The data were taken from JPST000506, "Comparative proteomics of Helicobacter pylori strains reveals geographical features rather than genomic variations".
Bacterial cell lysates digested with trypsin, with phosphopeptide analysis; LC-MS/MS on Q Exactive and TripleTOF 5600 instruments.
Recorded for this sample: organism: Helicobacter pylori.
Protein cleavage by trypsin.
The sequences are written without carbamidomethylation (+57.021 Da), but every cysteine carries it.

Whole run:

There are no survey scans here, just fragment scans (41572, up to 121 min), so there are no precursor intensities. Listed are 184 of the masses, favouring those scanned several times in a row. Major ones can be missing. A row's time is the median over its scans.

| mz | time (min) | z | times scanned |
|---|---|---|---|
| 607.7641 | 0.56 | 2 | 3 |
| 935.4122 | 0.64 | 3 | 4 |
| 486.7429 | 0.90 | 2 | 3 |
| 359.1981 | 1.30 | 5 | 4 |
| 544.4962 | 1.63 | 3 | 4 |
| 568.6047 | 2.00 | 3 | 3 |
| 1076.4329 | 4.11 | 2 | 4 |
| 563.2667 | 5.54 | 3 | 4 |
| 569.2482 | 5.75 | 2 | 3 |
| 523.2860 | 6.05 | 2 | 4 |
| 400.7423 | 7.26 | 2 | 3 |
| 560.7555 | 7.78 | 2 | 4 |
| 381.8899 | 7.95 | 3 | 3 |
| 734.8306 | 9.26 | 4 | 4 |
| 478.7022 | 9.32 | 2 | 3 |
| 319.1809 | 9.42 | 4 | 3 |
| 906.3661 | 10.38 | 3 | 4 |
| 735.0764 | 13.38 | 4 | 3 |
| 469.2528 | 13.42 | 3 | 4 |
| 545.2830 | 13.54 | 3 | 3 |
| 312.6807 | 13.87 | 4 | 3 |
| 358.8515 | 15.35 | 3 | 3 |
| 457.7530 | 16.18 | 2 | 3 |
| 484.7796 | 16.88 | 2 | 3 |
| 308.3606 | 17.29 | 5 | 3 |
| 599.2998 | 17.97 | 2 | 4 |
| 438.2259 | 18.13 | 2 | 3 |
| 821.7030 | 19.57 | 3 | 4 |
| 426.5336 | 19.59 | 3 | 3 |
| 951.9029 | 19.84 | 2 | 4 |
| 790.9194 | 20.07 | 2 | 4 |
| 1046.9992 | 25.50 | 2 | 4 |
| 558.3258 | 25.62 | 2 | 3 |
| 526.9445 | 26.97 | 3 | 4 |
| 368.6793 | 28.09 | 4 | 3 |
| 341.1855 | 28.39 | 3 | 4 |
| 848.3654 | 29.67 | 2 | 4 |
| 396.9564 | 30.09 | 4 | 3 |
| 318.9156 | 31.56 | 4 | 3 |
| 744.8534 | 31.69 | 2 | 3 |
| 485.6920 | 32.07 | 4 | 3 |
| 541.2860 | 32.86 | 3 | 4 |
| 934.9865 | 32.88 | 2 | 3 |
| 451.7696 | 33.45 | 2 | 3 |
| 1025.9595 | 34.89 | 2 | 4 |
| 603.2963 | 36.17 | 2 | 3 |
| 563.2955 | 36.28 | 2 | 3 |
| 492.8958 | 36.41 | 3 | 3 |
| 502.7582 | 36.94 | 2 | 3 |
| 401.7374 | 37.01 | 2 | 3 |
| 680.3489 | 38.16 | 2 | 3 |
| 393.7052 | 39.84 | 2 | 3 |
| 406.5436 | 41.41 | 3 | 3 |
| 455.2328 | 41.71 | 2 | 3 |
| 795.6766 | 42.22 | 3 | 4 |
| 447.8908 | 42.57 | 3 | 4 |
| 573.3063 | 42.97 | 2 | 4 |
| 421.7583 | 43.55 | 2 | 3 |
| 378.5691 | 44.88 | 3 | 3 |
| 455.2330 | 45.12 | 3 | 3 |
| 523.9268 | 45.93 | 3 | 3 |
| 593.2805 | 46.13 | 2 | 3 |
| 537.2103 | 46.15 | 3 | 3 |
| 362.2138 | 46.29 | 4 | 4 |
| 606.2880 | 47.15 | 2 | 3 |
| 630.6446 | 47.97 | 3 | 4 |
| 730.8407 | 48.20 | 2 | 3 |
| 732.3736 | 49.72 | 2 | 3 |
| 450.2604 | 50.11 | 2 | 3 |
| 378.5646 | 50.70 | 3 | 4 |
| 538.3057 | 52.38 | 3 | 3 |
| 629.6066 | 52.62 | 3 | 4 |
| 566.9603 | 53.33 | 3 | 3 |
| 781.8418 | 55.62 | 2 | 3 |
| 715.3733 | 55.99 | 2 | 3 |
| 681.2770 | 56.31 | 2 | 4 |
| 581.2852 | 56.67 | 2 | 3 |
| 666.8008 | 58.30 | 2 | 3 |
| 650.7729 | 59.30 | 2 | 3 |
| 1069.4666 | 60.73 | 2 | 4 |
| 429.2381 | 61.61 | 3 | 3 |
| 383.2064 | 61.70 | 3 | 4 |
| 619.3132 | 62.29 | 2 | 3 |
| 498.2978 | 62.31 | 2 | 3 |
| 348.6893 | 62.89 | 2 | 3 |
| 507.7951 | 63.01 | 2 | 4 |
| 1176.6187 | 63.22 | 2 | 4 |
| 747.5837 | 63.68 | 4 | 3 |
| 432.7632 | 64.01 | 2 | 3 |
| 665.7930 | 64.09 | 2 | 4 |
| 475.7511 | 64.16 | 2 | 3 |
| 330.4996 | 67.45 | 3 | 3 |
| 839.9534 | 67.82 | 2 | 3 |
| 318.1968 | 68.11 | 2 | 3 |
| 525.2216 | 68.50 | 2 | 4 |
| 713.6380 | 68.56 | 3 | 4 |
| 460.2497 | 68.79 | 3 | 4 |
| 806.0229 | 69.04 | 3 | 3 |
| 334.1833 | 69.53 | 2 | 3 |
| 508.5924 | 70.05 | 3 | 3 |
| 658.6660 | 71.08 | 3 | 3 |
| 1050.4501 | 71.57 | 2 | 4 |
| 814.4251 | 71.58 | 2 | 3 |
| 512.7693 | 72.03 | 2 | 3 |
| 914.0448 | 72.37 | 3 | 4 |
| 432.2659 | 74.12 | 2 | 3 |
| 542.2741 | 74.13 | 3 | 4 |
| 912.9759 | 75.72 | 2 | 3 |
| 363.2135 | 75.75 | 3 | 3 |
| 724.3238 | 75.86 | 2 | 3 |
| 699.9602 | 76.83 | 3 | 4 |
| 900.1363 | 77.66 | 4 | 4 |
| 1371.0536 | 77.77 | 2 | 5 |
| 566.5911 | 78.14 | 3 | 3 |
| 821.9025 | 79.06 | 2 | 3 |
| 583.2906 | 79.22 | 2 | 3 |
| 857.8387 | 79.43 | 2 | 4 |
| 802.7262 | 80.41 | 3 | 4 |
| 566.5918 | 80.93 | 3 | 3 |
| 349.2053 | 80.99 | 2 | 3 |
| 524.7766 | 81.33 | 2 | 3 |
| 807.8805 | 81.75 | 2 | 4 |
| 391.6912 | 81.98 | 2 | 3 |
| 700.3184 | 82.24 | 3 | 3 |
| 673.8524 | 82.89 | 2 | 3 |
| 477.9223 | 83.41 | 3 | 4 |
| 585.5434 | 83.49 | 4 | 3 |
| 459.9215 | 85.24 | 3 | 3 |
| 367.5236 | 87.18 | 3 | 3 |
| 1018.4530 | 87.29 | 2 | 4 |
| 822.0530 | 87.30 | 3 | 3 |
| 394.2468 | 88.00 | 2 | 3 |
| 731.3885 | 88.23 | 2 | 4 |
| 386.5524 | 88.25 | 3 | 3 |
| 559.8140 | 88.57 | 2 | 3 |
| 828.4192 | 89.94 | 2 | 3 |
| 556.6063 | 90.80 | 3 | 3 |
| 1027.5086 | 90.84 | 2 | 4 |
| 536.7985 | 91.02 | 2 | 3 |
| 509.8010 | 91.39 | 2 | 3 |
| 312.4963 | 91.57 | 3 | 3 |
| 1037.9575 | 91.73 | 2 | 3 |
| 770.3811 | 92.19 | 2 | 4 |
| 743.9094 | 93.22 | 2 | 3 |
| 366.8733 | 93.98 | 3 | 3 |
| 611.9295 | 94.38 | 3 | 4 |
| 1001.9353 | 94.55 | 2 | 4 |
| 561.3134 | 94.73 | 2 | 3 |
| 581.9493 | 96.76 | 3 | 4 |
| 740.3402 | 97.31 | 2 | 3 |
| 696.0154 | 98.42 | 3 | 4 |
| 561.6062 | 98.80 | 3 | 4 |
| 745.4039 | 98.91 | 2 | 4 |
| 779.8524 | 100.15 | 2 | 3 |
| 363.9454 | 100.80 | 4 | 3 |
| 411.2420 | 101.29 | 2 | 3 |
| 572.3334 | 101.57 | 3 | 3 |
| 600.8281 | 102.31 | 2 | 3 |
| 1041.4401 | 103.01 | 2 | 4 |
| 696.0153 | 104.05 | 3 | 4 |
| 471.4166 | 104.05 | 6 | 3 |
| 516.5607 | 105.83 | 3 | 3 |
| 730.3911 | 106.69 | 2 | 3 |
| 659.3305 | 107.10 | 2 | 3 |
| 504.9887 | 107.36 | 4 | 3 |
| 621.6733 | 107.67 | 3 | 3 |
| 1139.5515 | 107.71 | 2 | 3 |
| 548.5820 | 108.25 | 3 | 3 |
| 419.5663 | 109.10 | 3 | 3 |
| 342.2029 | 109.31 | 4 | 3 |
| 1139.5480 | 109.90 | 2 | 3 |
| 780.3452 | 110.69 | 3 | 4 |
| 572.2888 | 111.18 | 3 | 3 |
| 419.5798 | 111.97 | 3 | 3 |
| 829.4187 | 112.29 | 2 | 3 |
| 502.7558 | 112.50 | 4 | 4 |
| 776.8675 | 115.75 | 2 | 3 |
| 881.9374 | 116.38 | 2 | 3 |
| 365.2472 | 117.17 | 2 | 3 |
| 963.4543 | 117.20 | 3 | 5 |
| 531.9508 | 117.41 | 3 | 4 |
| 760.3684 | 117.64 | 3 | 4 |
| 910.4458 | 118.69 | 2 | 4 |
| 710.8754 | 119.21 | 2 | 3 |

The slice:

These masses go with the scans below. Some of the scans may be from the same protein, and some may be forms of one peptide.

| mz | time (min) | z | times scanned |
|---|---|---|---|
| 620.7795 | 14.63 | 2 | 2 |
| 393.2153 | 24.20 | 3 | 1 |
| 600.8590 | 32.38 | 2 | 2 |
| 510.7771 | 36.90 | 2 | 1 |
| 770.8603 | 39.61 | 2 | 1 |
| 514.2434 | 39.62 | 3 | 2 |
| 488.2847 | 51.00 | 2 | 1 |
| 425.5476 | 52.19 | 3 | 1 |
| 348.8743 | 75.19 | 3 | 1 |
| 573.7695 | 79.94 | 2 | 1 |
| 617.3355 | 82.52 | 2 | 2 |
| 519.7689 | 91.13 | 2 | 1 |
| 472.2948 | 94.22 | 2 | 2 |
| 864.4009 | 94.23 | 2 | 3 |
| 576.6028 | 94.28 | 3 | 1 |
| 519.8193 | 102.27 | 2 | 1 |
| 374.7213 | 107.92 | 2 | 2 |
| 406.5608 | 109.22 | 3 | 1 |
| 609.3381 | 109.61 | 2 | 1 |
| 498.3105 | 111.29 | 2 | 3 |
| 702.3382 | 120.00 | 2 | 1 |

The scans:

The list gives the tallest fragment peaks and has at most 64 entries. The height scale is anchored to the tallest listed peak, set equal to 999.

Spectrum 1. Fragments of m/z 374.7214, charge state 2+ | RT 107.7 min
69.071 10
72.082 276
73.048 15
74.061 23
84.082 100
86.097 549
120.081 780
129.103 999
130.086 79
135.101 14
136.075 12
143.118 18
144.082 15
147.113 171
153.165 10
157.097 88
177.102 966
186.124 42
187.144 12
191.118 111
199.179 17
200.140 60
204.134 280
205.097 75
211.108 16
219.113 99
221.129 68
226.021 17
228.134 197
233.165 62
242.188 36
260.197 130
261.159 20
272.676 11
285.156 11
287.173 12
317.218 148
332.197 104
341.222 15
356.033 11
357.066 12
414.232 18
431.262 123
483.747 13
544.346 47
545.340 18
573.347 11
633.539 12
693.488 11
Interpretation: GFLNIGK - very high, 99%
Source protein: Protein jag (F7218_03205, A0A7K1P0A6)
Annotated peaks: 147.113 is y(1); 204.134 is y(2); 317.218 is y(3); 431.262 is y(4); 544.346 is y(5); 272.676 is y(5)++; 205.097 is b(2); 129.103 is y(1)-H2O; 130.086 is y(1)-NH3; 186.124 is y(2)-H2O; 414.232 is y(4)-NH3; 177.102 is a(2); 200.140 is int. LN-CO; 228.134 is int. LN; 233.165 is int. FL-CO; 261.159 is int. FL; 285.156 is int. NIG; 84.082 is imm K-NH3; 86.097 is imm L/I; 120.081 is imm F

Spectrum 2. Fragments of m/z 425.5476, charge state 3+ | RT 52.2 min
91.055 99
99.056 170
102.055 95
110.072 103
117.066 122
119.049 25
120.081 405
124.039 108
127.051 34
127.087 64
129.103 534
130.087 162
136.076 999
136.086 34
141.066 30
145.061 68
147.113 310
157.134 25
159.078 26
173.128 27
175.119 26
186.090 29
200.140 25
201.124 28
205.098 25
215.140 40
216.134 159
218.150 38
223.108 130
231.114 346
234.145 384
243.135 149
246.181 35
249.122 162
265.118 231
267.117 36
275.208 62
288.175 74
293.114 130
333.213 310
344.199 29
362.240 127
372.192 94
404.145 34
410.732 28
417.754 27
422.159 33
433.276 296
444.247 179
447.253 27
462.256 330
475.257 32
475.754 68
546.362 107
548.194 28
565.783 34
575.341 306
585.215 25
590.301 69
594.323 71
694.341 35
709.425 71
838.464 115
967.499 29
Interpretation: GSYEEYLASKK - very high, 99%
Source protein: Probable ATP-binding protein YbiT (HG562_02675, A0AAE7TSG8)
Annotated peaks: 147.113 is y(1); 275.208 is y(2); 362.240 is y(3); 433.276 is y(4); 546.362 is y(5); 709.425 is y(6); 838.464 is y(7); 145.061 is b(2); 129.103 is y(1)-H2O; 130.087 is y(1)-NH3; 410.732 is y(7)-H2O++; 475.257 is y(8)-H2O++; 127.051 is b(2)-H2O; 548.194 is b(5)-H2O; 117.066 is a(2); 404.145 is int. YEE-H2O; 422.159 is int. YEE; 585.215 is int. YEEY; 102.055 is imm E; 136.076 is imm Y

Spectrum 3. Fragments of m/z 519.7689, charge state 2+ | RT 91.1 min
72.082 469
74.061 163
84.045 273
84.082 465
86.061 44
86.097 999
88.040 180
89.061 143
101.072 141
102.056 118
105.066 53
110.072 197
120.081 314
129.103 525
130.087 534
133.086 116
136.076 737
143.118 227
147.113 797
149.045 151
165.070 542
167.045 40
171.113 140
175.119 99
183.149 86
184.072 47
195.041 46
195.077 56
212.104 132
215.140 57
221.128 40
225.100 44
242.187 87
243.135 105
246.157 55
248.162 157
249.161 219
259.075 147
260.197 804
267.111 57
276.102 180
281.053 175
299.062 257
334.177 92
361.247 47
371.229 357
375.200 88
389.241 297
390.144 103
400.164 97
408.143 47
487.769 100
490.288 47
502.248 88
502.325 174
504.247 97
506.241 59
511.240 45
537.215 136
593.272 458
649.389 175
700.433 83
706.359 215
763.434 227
Interpretation: M[+15.9949]QNFIEIK - very high, 99%
Source protein: Protein jag (F7218_03205, A0A7K1P0A6)
Annotated peaks: 147.113 is y(1); 260.197 is y(2); 389.241 is y(3); 502.325 is y(4); 649.389 is y(5); 763.434 is y(6); 276.102 is b(2); 390.144 is b(3); 537.215 is b(4); 129.103 is y(1)-H2O; 130.087 is y(1)-NH3; 242.187 is y(2)-H2O; 371.229 is y(3)-H2O; 212.104 is b(2)-CH4SO; 259.075 is b(2)-NH3; 487.769 is prec-CH4SO++; 504.247 is int. NFIE; 84.045 is imm E-H2O; 84.082 is imm K-NH3; 86.097 is imm L/I; 101.072 is imm Q; 102.056 is imm E; 120.081 is imm F

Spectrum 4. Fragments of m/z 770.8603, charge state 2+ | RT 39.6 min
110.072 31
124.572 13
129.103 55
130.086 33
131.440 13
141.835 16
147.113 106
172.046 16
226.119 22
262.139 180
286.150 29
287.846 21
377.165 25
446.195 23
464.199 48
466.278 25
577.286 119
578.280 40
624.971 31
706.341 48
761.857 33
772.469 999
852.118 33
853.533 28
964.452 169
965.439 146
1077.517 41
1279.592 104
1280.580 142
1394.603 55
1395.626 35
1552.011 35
Interpretation: ERLYTEGDLSDDK - very high, 99%
Source protein: Probable ATP-binding protein YbiT (HG562_02675, A0AAE7TSG8)
Annotated peaks: 147.113 is y(1); 262.139 is y(2); 377.165 is y(3); 464.199 is y(4); 577.286 is y(5); 706.341 is y(12)++; 286.150 is b(2); 964.452 is b(8); 1077.517 is b(9); 1279.592 is b(11); 1394.603 is b(12); 129.103 is y(1)-H2O; 130.086 is y(1)-NH3; 446.195 is y(4)-H2O; 761.857 is prec-H2O++

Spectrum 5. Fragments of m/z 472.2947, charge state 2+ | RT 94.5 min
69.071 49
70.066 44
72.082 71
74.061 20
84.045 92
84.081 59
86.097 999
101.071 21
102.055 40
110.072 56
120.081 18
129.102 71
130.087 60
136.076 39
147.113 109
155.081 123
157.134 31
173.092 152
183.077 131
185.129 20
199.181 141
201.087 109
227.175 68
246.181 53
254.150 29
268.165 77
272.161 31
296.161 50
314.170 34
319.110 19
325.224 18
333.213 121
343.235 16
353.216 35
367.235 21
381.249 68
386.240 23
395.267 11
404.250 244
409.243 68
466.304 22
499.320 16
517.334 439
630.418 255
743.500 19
Interpretation: EAIILASVK - very high, 99%
Source protein: a variant or close relative of Protein jag (F7218_03205, A0A7K1P0A6)
Annotated peaks: 147.113 is y(1); 246.181 is y(2); 333.213 is y(3); 404.250 is y(4); 517.334 is y(5); 630.418 is y(6); 743.500 is y(7); 201.087 is b(2); 314.170 is b(3); 129.102 is y(1)-H2O; 130.087 is y(1)-NH3; 386.240 is y(4)-H2O; 499.320 is y(5)-H2O; 183.077 is b(2)-H2O; 296.161 is b(3)-H2O; 409.243 is b(4)-H2O; 102.055 is a(1); 173.092 is a(2); 157.134 is int. AI-CO; 185.129 is int. AI; 199.181 is int. II-CO; 227.175 is int. II; 254.150 is int. LAS-H2O; 272.161 is int. LAS; 72.082 is imm V; 84.045 is imm E-H2O; 84.081 is imm K-NH3; 86.097 is imm L/I

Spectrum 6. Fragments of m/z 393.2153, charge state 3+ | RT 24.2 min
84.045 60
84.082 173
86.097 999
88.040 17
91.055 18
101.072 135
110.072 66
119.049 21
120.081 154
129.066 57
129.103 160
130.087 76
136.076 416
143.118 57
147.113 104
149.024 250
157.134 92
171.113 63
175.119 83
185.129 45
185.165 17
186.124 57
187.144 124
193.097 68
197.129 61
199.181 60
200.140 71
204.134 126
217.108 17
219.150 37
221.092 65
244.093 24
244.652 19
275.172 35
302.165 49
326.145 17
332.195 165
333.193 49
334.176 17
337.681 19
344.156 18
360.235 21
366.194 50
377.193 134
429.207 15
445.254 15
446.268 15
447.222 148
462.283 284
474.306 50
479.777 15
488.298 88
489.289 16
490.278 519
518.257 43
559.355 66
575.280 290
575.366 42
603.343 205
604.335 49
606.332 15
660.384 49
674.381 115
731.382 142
Interpretation: RYGLIGAN[+0.9840]GAGK - very high, 99%
Source protein: Probable ATP-binding protein YbiT (HG562_02675, A0AAE7TSG8)
Annotated peaks: 147.113 is y(1); 204.134 is y(2); 275.172 is y(3); 332.195 is y(4); 447.222 is y(5); 518.257 is y(6); 575.280 is y(7); 377.193 is b(3); 490.278 is b(4); 660.384 is b(6); 129.103 is y(1)-H2O; 130.087 is y(1)-NH3; 186.124 is y(2)-H2O; 302.165 is b(2)-H2O; 462.283 is a(4); 101.072 is int. GA-CO; 129.066 is int. GA; 143.118 is int. GL-CO; 171.113 is int. GL; 193.097 is int. YG-CO; 221.092 is int. YG; 244.093 is int. GAN[+0.9840]; 334.176 is int. YGL; 84.082 is imm K-NH3; 86.097 is imm L/I; 136.076 is imm Y

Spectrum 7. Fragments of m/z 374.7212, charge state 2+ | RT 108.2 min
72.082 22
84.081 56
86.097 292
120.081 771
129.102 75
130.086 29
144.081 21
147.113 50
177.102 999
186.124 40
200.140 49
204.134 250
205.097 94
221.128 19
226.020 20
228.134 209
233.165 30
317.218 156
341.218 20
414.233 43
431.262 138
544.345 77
Same precursor as scan 1. Recurring here: that scan's b(2), y(1), y(2), y(3), y(4) and y(5).
Interpretation: GFLNIGK - very high, 99%
Source protein: Protein jag (F7218_03205, A0A7K1P0A6)
Annotated peaks: 147.113 is y(1); 204.134 is y(2); 317.218 is y(3); 431.262 is y(4); 544.345 is y(5); 205.097 is b(2); 129.102 is y(1)-H2O; 130.086 is y(1)-NH3; 186.124 is y(2)-H2O; 414.233 is y(4)-NH3; 177.102 is a(2); 200.140 is int. LN-CO; 228.134 is int. LN; 341.218 is int. LNI; 84.081 is imm K-NH3; 86.097 is imm L/I; 120.081 is imm F

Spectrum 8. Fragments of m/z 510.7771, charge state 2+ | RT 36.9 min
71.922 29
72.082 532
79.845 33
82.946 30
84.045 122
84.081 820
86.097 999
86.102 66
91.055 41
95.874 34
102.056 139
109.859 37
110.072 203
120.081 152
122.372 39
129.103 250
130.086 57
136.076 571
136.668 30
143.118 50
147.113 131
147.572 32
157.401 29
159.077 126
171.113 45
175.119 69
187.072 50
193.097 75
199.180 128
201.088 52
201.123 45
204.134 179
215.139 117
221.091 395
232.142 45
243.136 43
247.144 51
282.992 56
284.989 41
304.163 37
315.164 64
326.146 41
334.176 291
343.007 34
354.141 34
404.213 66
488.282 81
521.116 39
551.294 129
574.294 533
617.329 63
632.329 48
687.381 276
Interpretation: YGLIGANGAGK - very high, 99%
Source protein: Probable ATP-binding protein YbiT (HG562_02675, A0AAE7TSG8)
Annotated peaks: 147.113 is y(1); 204.134 is y(2); 574.294 is y(7); 687.381 is y(8); 221.091 is b(2); 334.176 is b(3); 129.103 is y(1)-H2O; 130.086 is y(1)-NH3; 315.164 is y(4)-NH3; 193.097 is a(2); 143.118 is int. GL-CO; 171.113 is int. GL; 84.081 is imm K-NH3; 86.097 is imm L/I; 136.076 is imm Y

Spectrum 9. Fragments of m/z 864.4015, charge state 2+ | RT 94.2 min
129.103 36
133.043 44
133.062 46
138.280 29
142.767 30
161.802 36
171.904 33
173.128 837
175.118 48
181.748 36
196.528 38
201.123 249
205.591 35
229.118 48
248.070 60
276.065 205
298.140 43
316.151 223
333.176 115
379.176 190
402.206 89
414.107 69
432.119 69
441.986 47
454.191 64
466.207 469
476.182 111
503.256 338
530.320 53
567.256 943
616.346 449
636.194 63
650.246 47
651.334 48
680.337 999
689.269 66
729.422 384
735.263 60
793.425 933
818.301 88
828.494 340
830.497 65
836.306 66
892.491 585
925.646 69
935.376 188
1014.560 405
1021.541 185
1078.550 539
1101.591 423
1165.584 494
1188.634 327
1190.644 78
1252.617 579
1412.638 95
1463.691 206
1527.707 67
Interpretation: SIDCSSGEVIITSGM[+15.9949]R - very high, 99%
Source protein: Probable ATP-binding protein YbiT (HG562_02675, A0AAE7TSG8)
Annotated peaks: 175.118 is y(1); 379.176 is y(3); 466.207 is y(4); 567.256 is y(5); 680.337 is y(6); 793.425 is y(7); 892.491 is y(8); 1021.541 is y(9); 1078.550 is y(10); 1165.584 is y(11); 1252.617 is y(12); 1412.638 is y(13); 201.123 is b(2); 316.151 is b(3); 476.182 is b(4); 650.246 is b(6); 836.306 is b(8); 935.376 is b(9); 402.206 is y(4)-CH4SO; 503.256 is y(5)-CH4SO; 616.346 is y(6)-CH4SO; 729.422 is y(7)-CH4SO; 828.494 is y(8)-CH4SO; 1014.560 is y(10)-CH4SO; 1101.591 is y(11)-CH4SO; 298.140 is b(3)-H2O; 818.301 is b(8)-H2O; 173.128 is a(2); 229.118 is int. ID; 248.070 is int. CS; 276.065 is int. DC; 133.043 is imm C(cam)

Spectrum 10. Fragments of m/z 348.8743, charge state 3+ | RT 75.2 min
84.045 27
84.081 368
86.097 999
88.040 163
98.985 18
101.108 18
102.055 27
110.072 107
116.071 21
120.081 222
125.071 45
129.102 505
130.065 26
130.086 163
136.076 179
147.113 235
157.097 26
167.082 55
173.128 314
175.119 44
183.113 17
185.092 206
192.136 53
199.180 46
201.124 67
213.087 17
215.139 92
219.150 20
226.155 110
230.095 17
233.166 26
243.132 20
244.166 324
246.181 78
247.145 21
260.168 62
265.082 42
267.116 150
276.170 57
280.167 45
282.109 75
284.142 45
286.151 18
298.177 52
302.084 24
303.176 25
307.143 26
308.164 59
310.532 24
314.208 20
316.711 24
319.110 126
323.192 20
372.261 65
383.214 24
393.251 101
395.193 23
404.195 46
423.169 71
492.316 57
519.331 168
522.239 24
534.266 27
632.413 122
Interpretation: DPSIIFKPK - very high, 99%
Source protein: Probable ATP-binding protein YbiT (HG562_02675, A0AAE7TSG8)
Annotated peaks: 147.113 is y(1); 244.166 is y(2); 372.261 is y(3); 519.331 is y(4); 260.168 is y(4)++; 632.413 is y(5); 316.711 is y(5)++; 310.532 is y(8)+++; 213.087 is b(2); 129.102 is y(1)-H2O; 130.086 is y(1)-NH3; 226.155 is y(2)-H2O; 282.109 is b(3)-H2O; 395.193 is b(4)-H2O; 88.040 is a(1); 185.092 is a(2); 173.128 is int. SI-CO; 183.113 is int. SI-H2O; 201.124 is int. SI; 276.170 is int. FK; 280.167 is int. PSI-H2O; 298.177 is int. PSI; 314.208 is int. SII; 84.081 is imm K-NH3; 86.097 is imm L/I; 101.108 is imm K; 120.081 is imm F

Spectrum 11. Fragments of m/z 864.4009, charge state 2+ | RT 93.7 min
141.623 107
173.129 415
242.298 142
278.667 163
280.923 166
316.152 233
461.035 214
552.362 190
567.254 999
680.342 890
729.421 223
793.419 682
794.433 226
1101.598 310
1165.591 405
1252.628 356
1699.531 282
Same precursor as scan 9. The peaks in common include scan 9's b(3), y(5), y(6), y(7), y(11) and y(12).
Interpretation: SIDCSSGEVIITSGM[+15.9949]R - high, 90%
Source protein: Probable ATP-binding protein YbiT (HG562_02675, A0AAE7TSG8)
Annotated peaks: 567.254 is y(5); 680.342 is y(6); 793.419 is y(7); 1165.591 is y(11); 1252.628 is y(12); 316.152 is b(3); 1101.598 is y(11)-CH4SO; 173.129 is a(2)

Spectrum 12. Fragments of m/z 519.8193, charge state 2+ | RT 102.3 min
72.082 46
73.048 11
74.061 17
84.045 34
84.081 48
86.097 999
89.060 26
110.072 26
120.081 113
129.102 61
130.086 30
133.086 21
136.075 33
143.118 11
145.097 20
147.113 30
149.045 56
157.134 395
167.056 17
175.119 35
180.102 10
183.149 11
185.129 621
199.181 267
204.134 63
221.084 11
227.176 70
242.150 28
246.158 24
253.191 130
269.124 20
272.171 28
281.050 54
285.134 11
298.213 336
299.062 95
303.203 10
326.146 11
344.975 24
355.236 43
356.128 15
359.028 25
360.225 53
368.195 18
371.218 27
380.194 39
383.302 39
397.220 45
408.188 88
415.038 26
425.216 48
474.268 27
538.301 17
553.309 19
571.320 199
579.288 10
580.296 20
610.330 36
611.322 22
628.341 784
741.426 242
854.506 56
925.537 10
Interpretation: IALIGPNGVGK - very high, 99%
Source protein: Probable ATP-binding protein YbiT (HG562_02675, A0AAE7TSG8)
Annotated peaks: 147.113 is y(1); 204.134 is y(2); 303.203 is y(3); 360.225 is y(4); 474.268 is y(5); 571.320 is y(6); 628.341 is y(7); 741.426 is y(8); 371.218 is y(8)++; 854.506 is y(9); 185.129 is b(2); 298.213 is b(3); 129.102 is y(1)-H2O; 130.086 is y(1)-NH3; 157.134 is a(2); 199.181 is int. LI-CO; 227.176 is int. LI; 269.124 is int. GPN; 326.146 is int. GPNG; 355.236 is int. ALIG; 368.195 is int. PNGV; 425.216 is int. PNGVG; 72.082 is imm V; 84.081 is imm K-NH3; 86.097 is imm L/I

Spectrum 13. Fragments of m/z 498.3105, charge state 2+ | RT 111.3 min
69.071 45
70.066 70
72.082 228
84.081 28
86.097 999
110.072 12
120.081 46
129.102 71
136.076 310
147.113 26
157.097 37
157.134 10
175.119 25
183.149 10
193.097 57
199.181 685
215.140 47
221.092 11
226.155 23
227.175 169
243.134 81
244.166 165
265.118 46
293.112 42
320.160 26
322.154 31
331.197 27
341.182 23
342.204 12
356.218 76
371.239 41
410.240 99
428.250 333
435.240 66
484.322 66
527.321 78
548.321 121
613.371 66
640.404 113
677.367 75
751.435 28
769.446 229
Interpretation: IIELVPSPK - very high, 99%
Source protein: Probable ATP-binding protein YbiT (HG562_02675, A0AAE7TSG8)
Annotated peaks: 147.113 is y(1); 244.166 is y(2); 331.197 is y(3); 428.250 is y(4); 527.321 is y(5); 640.404 is y(6); 769.446 is y(7); 227.175 is b(2); 356.218 is b(3); 129.102 is y(1)-H2O; 226.155 is y(2)-H2O; 410.240 is y(4)-H2O; 751.435 is y(7)-H2O; 199.181 is a(2); 215.140 is int. IE-CO; 243.134 is int. IE; 342.204 is int. ELV; 70.066 is imm P; 72.082 is imm V; 84.081 is imm K-NH3; 86.097 is imm L/I
Apparently also in the isolation window: VGYEIIM[+15.9949]R (2+), giving 157.097 is b(2); 175.119 is y(1); 320.160 is b(3); 322.154 is y(2); 435.240 is y(3); 548.321 is y(4); 677.367 is y(5)

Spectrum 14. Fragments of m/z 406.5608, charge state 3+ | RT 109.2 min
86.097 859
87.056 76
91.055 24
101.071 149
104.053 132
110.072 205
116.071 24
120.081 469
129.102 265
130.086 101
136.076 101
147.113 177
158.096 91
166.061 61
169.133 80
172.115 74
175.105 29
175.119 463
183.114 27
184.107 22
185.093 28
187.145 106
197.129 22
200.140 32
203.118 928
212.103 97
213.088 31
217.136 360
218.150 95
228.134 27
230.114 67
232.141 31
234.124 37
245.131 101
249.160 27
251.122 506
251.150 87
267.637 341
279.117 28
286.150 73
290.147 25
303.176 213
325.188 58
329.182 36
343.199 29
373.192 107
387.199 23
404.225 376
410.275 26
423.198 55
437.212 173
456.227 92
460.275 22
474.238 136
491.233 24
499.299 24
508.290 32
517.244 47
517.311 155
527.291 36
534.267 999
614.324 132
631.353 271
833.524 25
Interpretation: MLQTINLTQR - very high, 99%
Source protein: Probable ATP-binding protein YbiT (HG562_02675, A0AAE7TSG8)
Annotated peaks: 175.119 is y(1); 303.176 is y(2); 404.225 is y(3); 517.311 is y(4); 631.353 is y(5); 325.188 is y(8)+++; 245.131 is b(2); 373.192 is b(3); 474.238 is b(4); 286.150 is y(2)-NH3; 387.199 is y(3)-NH3; 499.299 is y(4)-H2O; 614.324 is y(5)-NH3; 456.227 is b(4)-H2O; 217.136 is a(2); 329.182 is int. TIN; 343.199 is int. LQT; 86.097 is imm L/I; 87.056 is imm N; 101.071 is imm Q; 104.053 is imm M

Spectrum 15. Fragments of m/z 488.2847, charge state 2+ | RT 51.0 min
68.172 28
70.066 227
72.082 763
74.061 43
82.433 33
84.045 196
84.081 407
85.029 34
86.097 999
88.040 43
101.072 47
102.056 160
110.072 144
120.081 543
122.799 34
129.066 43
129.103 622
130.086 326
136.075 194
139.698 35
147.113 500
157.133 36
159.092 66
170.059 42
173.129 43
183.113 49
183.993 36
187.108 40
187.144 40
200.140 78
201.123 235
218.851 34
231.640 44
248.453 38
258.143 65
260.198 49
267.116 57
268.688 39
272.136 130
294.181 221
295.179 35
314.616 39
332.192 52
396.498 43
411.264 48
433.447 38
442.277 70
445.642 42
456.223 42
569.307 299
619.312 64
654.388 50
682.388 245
Interpretation: RDPSIIFK - moderate, 80%
Source protein: Probable ATP-binding protein YbiT (HG562_02675, A0AAE7TSG8), if the peptide is right
Annotated peaks: 147.113 is y(1); 294.181 is y(2); 272.136 is b(2); 456.223 is b(4); 569.307 is b(5); 682.388 is b(6); 129.103 is y(1)-H2O; 130.086 is y(1)-NH3; 173.129 is int. SI-CO; 183.113 is int. SI-H2O; 201.123 is int. SI; 411.264 is int. PSII; 70.066 is imm P; 84.081 is imm K-NH3; 86.097 is imm L/I; 88.040 is imm D; 120.081 is imm F

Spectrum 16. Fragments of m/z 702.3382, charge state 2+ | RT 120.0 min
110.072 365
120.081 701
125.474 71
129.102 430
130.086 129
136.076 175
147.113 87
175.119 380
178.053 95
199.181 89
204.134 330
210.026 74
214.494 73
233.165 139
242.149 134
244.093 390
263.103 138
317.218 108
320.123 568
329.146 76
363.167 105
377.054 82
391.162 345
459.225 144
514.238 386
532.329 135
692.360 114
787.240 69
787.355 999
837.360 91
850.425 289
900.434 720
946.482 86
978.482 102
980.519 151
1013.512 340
Interpretation: FDGALICISHDR - very high, 99%
Source protein: Probable ATP-binding protein YbiT (HG562_02675, A0AAE7TSG8)
Annotated peaks: 175.119 is y(1); 514.238 is y(4); 787.355 is y(6); 900.434 is y(7); 1013.512 is y(8); 263.103 is b(2); 320.123 is b(3); 391.162 is b(4); 363.167 is a(4); 242.149 is int. GAL; 244.093 is int. DGA; 110.072 is imm H; 120.081 is imm F

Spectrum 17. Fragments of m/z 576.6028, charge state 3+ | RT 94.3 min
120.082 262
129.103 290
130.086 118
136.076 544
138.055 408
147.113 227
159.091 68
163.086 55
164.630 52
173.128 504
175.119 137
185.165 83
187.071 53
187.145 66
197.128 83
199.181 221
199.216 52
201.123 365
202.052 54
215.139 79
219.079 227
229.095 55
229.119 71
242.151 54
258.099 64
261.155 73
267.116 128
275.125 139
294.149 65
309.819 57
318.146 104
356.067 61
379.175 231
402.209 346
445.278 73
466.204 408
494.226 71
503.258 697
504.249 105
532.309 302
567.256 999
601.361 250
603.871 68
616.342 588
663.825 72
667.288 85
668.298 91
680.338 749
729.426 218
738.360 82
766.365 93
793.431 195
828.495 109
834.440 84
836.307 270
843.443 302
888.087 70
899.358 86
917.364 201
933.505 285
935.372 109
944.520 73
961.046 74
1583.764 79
The same neutral mass as scan 11, at another charge. Shared peaks include scan 11's y(5), y(6) and y(7).
Interpretation: SIDCSSGEVIITSGM[+15.9949]R - very high, 99%
Source protein: Probable ATP-binding protein YbiT (HG562_02675, A0AAE7TSG8)
Annotated peaks: 175.119 is y(1); 379.175 is y(3); 466.204 is y(4); 567.256 is y(5); 680.338 is y(6); 793.431 is y(7); 201.123 is b(2); 836.307 is b(8); 935.372 is b(9); 402.209 is y(4)-CH4SO; 503.258 is y(5)-CH4SO; 275.125 is y(5)-H2O++; 616.342 is y(6)-CH4SO; 729.426 is y(7)-CH4SO; 828.495 is y(8)-CH4SO; 917.364 is b(9)-H2O; 173.128 is a(2)

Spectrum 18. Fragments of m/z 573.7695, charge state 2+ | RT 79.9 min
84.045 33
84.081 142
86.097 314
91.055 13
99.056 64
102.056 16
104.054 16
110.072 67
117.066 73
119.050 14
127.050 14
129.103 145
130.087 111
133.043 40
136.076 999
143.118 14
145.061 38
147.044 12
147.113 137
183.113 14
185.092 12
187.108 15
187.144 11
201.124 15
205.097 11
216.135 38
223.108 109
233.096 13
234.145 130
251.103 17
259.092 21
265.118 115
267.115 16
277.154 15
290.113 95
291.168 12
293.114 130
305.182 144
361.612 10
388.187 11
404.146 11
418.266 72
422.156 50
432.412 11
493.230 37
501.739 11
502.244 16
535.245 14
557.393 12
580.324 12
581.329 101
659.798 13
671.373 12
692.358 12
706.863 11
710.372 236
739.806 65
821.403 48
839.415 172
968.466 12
Relative to scan 2, the neutral mass is about 128.10 Da lighter. Shared peaks include scan 2's b(2) and y(1). Shifted by that mass: scan 2's y(3) to 234.145 (y(2) here), y(4) to 305.182 (y(3) here), y(5) to 418.266 (y(4) here), y(6) to 581.329 (y(5) here), y(7) to 710.372 (y(6) here).
Interpretation: GSYEEYLASK - very high, 99%
Source protein: Probable ATP-binding protein YbiT (HG562_02675, A0AAE7TSG8)
Annotated peaks: 147.113 is y(1); 234.145 is y(2); 305.182 is y(3); 418.266 is y(4); 581.329 is y(5); 291.168 is y(5)++; 710.372 is y(6); 839.415 is y(7); 501.739 is y(8)++; 145.061 is b(2); 129.103 is y(1)-H2O; 130.087 is y(1)-NH3; 216.135 is y(2)-H2O; 692.358 is y(6)-H2O; 821.403 is y(7)-H2O; 493.230 is y(8)-NH3++; 127.050 is b(2)-H2O; 290.113 is b(3)-H2O; 117.066 is a(2); 223.108 is int. SY-CO; 251.103 is int. SY; 259.092 is int. EE; 265.118 is int. YE-CO; 277.154 is int. YL; 293.114 is int. YE; 404.146 is int. YEE-H2O; 422.156 is int. YEE; 84.045 is imm E-H2O; 84.081 is imm K-NH3; 86.097 is imm L/I; 102.056 is imm E; 136.076 is imm Y

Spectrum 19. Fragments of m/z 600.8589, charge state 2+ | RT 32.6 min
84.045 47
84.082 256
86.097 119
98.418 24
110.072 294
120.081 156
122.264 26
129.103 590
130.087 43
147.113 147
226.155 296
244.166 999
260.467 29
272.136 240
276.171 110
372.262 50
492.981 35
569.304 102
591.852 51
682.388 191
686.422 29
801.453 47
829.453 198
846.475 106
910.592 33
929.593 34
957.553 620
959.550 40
Relative to scan 10, this peptide measures about 156.10 Da heavier. The peaks in common include scan 10's y(1), y(2) and y(3).
Interpretation: RDPSIIFKPK - very high, 99%
Source protein: Probable ATP-binding protein YbiT (HG562_02675, A0AAE7TSG8)
Annotated peaks: 147.113 is y(1); 244.166 is y(2); 372.262 is y(3); 272.136 is b(2); 569.304 is b(5); 682.388 is b(6); 829.453 is b(7); 957.553 is b(8); 129.103 is y(1)-H2O; 130.087 is y(1)-NH3; 226.155 is y(2)-H2O; 591.852 is prec-H2O++; 276.171 is int. FK; 686.422 is int. PSIIFK; 84.082 is imm K-NH3; 86.097 is imm L/I; 120.081 is imm F

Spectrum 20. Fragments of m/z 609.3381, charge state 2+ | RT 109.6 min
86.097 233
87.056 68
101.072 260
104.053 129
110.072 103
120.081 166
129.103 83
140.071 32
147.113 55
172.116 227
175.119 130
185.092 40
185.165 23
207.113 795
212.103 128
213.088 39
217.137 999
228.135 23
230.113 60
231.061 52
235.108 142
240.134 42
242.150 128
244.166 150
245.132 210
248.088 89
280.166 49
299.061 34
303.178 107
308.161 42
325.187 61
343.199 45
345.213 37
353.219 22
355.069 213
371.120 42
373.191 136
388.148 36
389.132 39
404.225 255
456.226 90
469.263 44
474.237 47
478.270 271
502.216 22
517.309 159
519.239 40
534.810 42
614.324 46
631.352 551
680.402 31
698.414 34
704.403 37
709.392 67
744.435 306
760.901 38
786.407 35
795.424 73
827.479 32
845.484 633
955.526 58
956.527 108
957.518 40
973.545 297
The same neutral mass as scan 14, at another charge and at about the same time. Recurring here: scan 14's b(2), b(3), b(4), y(1), y(2), y(3), y(4) and y(5).
Interpretation: MLQTINLTQR - very high, 99%
Source protein: Probable ATP-binding protein YbiT (HG562_02675, A0AAE7TSG8)
Annotated peaks: 175.119 is y(1); 303.178 is y(2); 404.225 is y(3); 517.309 is y(4); 631.352 is y(5); 744.435 is y(6); 845.484 is y(7); 973.545 is y(8); 245.132 is b(2); 373.191 is b(3); 474.237 is b(4); 614.324 is y(5)-NH3; 827.479 is y(7)-H2O; 955.526 is y(8)-H2O; 478.270 is y(8)-H2O++; 534.810 is y(9)-H2O++; 456.226 is b(4)-H2O; 217.137 is a(2); 212.103 is int. QT-H2O; 228.135 is int. IN; 230.113 is int. QT; 242.150 is int. LQ; 325.187 is int. LQT-H2O; 343.199 is int. LQT; 86.097 is imm L/I; 87.056 is imm N; 101.072 is imm Q; 104.053 is imm M

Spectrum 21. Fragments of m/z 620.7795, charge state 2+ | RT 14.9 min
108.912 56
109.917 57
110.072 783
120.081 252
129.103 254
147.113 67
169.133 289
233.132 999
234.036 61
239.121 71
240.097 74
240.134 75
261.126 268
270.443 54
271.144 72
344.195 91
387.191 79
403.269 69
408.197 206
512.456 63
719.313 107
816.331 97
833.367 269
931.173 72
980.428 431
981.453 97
Interpretation: M[+15.9949]LFNGEEQEK - high, 90%
Source protein: Probable ATP-binding protein YbiT (HG562_02675, A0AAE7TSG8)
Annotated peaks: 147.113 is y(1); 719.313 is y(6); 833.367 is y(7); 980.428 is y(8); 261.126 is b(2); 408.197 is b(3); 129.103 is y(1)-H2O; 387.191 is y(3)-NH3; 816.331 is y(7)-NH3; 344.195 is b(3)-CH4SO; 233.132 is a(2); 120.081 is imm F

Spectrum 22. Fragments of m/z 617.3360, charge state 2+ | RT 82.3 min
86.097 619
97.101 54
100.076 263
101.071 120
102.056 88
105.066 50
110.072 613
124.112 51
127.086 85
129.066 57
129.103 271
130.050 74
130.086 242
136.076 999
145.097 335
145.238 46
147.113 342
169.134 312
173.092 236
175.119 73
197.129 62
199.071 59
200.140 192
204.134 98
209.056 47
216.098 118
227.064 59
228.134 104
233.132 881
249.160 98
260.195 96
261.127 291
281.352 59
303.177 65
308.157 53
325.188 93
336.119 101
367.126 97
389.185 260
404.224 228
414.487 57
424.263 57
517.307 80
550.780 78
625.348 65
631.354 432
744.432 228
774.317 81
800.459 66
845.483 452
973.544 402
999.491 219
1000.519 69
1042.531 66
Compared with scan 20, this peptide measures about 16.00 Da heavier. The peaks in common include scan 20's y(1), y(2), y(3), y(4), y(5), y(6), y(7) and y(8). Moved by the same mass: that scan's b(2) to 261.127, b(3) to 389.185.
Interpretation: M[+15.9949]LQTINLTQR - very high, 99%
Source protein: Probable ATP-binding protein YbiT (HG562_02675, A0AAE7TSG8)
Annotated peaks: 175.119 is y(1); 303.177 is y(2); 404.224 is y(3); 517.307 is y(4); 631.354 is y(5); 744.432 is y(6); 845.483 is y(7); 973.544 is y(8); 261.127 is b(2); 389.185 is b(3); 197.129 is b(2)-CH4SO; 325.188 is b(3)-CH4SO; 1042.531 is b(9)-NH3; 233.132 is a(2); 86.097 is imm L/I; 101.071 is imm Q

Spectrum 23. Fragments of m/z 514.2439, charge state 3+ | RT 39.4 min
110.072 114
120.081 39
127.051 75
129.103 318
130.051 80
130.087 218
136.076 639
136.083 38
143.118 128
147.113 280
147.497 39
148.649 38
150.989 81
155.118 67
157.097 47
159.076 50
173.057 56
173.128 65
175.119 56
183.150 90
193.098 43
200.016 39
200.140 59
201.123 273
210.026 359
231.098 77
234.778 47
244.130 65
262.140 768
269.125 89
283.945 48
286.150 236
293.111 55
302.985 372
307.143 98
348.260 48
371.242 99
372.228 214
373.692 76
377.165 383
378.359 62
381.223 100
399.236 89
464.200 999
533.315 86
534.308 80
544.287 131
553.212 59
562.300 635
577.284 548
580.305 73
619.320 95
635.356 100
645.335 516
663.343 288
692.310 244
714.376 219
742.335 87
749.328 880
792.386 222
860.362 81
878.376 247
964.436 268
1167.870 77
The same neutral mass as scan 4, at another charge and at about the same time. Shared peaks include that scan's b(2), b(8), y(1), y(2), y(3), y(4) and y(5).
Interpretation: ERLYTEGDLSDDK - very high, 99%
Source protein: Probable ATP-binding protein YbiT (HG562_02675, A0AAE7TSG8)
Annotated peaks: 147.113 is y(1); 262.140 is y(2); 377.165 is y(3); 464.200 is y(4); 577.284 is y(5); 692.310 is y(6); 749.328 is y(7); 878.376 is y(8); 286.150 is b(2); 399.236 is b(3); 562.300 is b(4); 663.343 is b(5); 792.386 is b(6); 964.436 is b(8); 129.103 is y(1)-H2O; 130.087 is y(1)-NH3; 244.130 is y(2)-H2O; 860.362 is y(8)-H2O; 269.125 is b(2)-NH3; 381.223 is b(3)-H2O; 544.287 is b(4)-H2O; 645.335 is b(5)-H2O; 371.242 is a(3); 534.308 is a(4); 635.356 is a(5); 173.057 is int. GD; 173.128 is int. LS-CO; 201.123 is int. LS; 231.098 is int. TE; 136.076 is imm Y

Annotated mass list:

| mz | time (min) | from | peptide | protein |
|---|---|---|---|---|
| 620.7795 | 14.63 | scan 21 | M[+15.9949]LFNGEEQEK | Probable ATP-binding protein YbiT (A0AAE7TSG8) |
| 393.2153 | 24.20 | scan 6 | RYGLIGAN[+0.9840]GAGK | Probable ATP-binding protein YbiT (A0AAE7TSG8) |
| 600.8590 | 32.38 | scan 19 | RDPSIIFKPK | Probable ATP-binding protein YbiT (A0AAE7TSG8) |
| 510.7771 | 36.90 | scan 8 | YGLIGANGAGK | Probable ATP-binding protein YbiT (A0AAE7TSG8) |
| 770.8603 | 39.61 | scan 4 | ERLYTEGDLSDDK | Probable ATP-binding protein YbiT (A0AAE7TSG8) |
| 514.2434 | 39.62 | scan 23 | ERLYTEGDLSDDK | Probable ATP-binding protein YbiT (A0AAE7TSG8) |
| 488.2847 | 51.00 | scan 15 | RDPSIIFK (uncertain) | Probable ATP-binding protein YbiT (A0AAE7TSG8), if the peptide is right |
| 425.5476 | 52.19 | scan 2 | GSYEEYLASKK | Probable ATP-binding protein YbiT (A0AAE7TSG8) |
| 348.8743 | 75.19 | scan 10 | DPSIIFKPK | Probable ATP-binding protein YbiT (A0AAE7TSG8) |
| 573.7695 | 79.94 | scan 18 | GSYEEYLASK | Probable ATP-binding protein YbiT (A0AAE7TSG8) |
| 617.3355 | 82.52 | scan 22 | M[+15.9949]LQTINLTQR | Probable ATP-binding protein YbiT (A0AAE7TSG8) |
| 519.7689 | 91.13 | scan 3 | M[+15.9949]QNFIEIK | Protein jag (A0A7K1P0A6) |
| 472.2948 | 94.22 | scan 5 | EAIILASVK | a variant or close relative of Protein jag (A0A7K1P0A6) |
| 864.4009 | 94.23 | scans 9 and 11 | SIDCSSGEVIITSGM[+15.9949]R | Probable ATP-binding protein YbiT (A0AAE7TSG8) |
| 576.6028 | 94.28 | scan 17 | SIDCSSGEVIITSGM[+15.9949]R | Probable ATP-binding protein YbiT (A0AAE7TSG8) |
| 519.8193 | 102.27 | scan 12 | IALIGPNGVGK | Probable ATP-binding protein YbiT (A0AAE7TSG8) |
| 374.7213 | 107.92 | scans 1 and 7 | GFLNIGK | Protein jag (A0A7K1P0A6) |
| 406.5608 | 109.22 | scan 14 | MLQTINLTQR | Probable ATP-binding protein YbiT (A0AAE7TSG8) |
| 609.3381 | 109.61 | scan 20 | MLQTINLTQR | Probable ATP-binding protein YbiT (A0AAE7TSG8) |
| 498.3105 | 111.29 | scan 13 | IIELVPSPK | Probable ATP-binding protein YbiT (A0AAE7TSG8) |
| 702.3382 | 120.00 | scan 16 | FDGALICISHDR | Probable ATP-binding protein YbiT (A0AAE7TSG8) |

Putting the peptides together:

- Scans 1, 3, 5 and 7: 3 peptides of Protein jag (F7218_03205, A0A7K1P0A6) or of its close relatives.
- Scans 2, 4, 6, 8, 9, 10, 11, 12, 13, 14, 16, 17, 18, 19, 20, 21, 22 and 23: 13 peptides of Probable ATP-binding protein YbiT (HG562_02675, A0AAE7TSG8). These scans cover residues 1-10, 29-40, 50-65, 100-112, 305-314, 350-360, 426-435, 485-496, 506-514 and 523-533 of its 533 residues. Scan 15 may belong here too.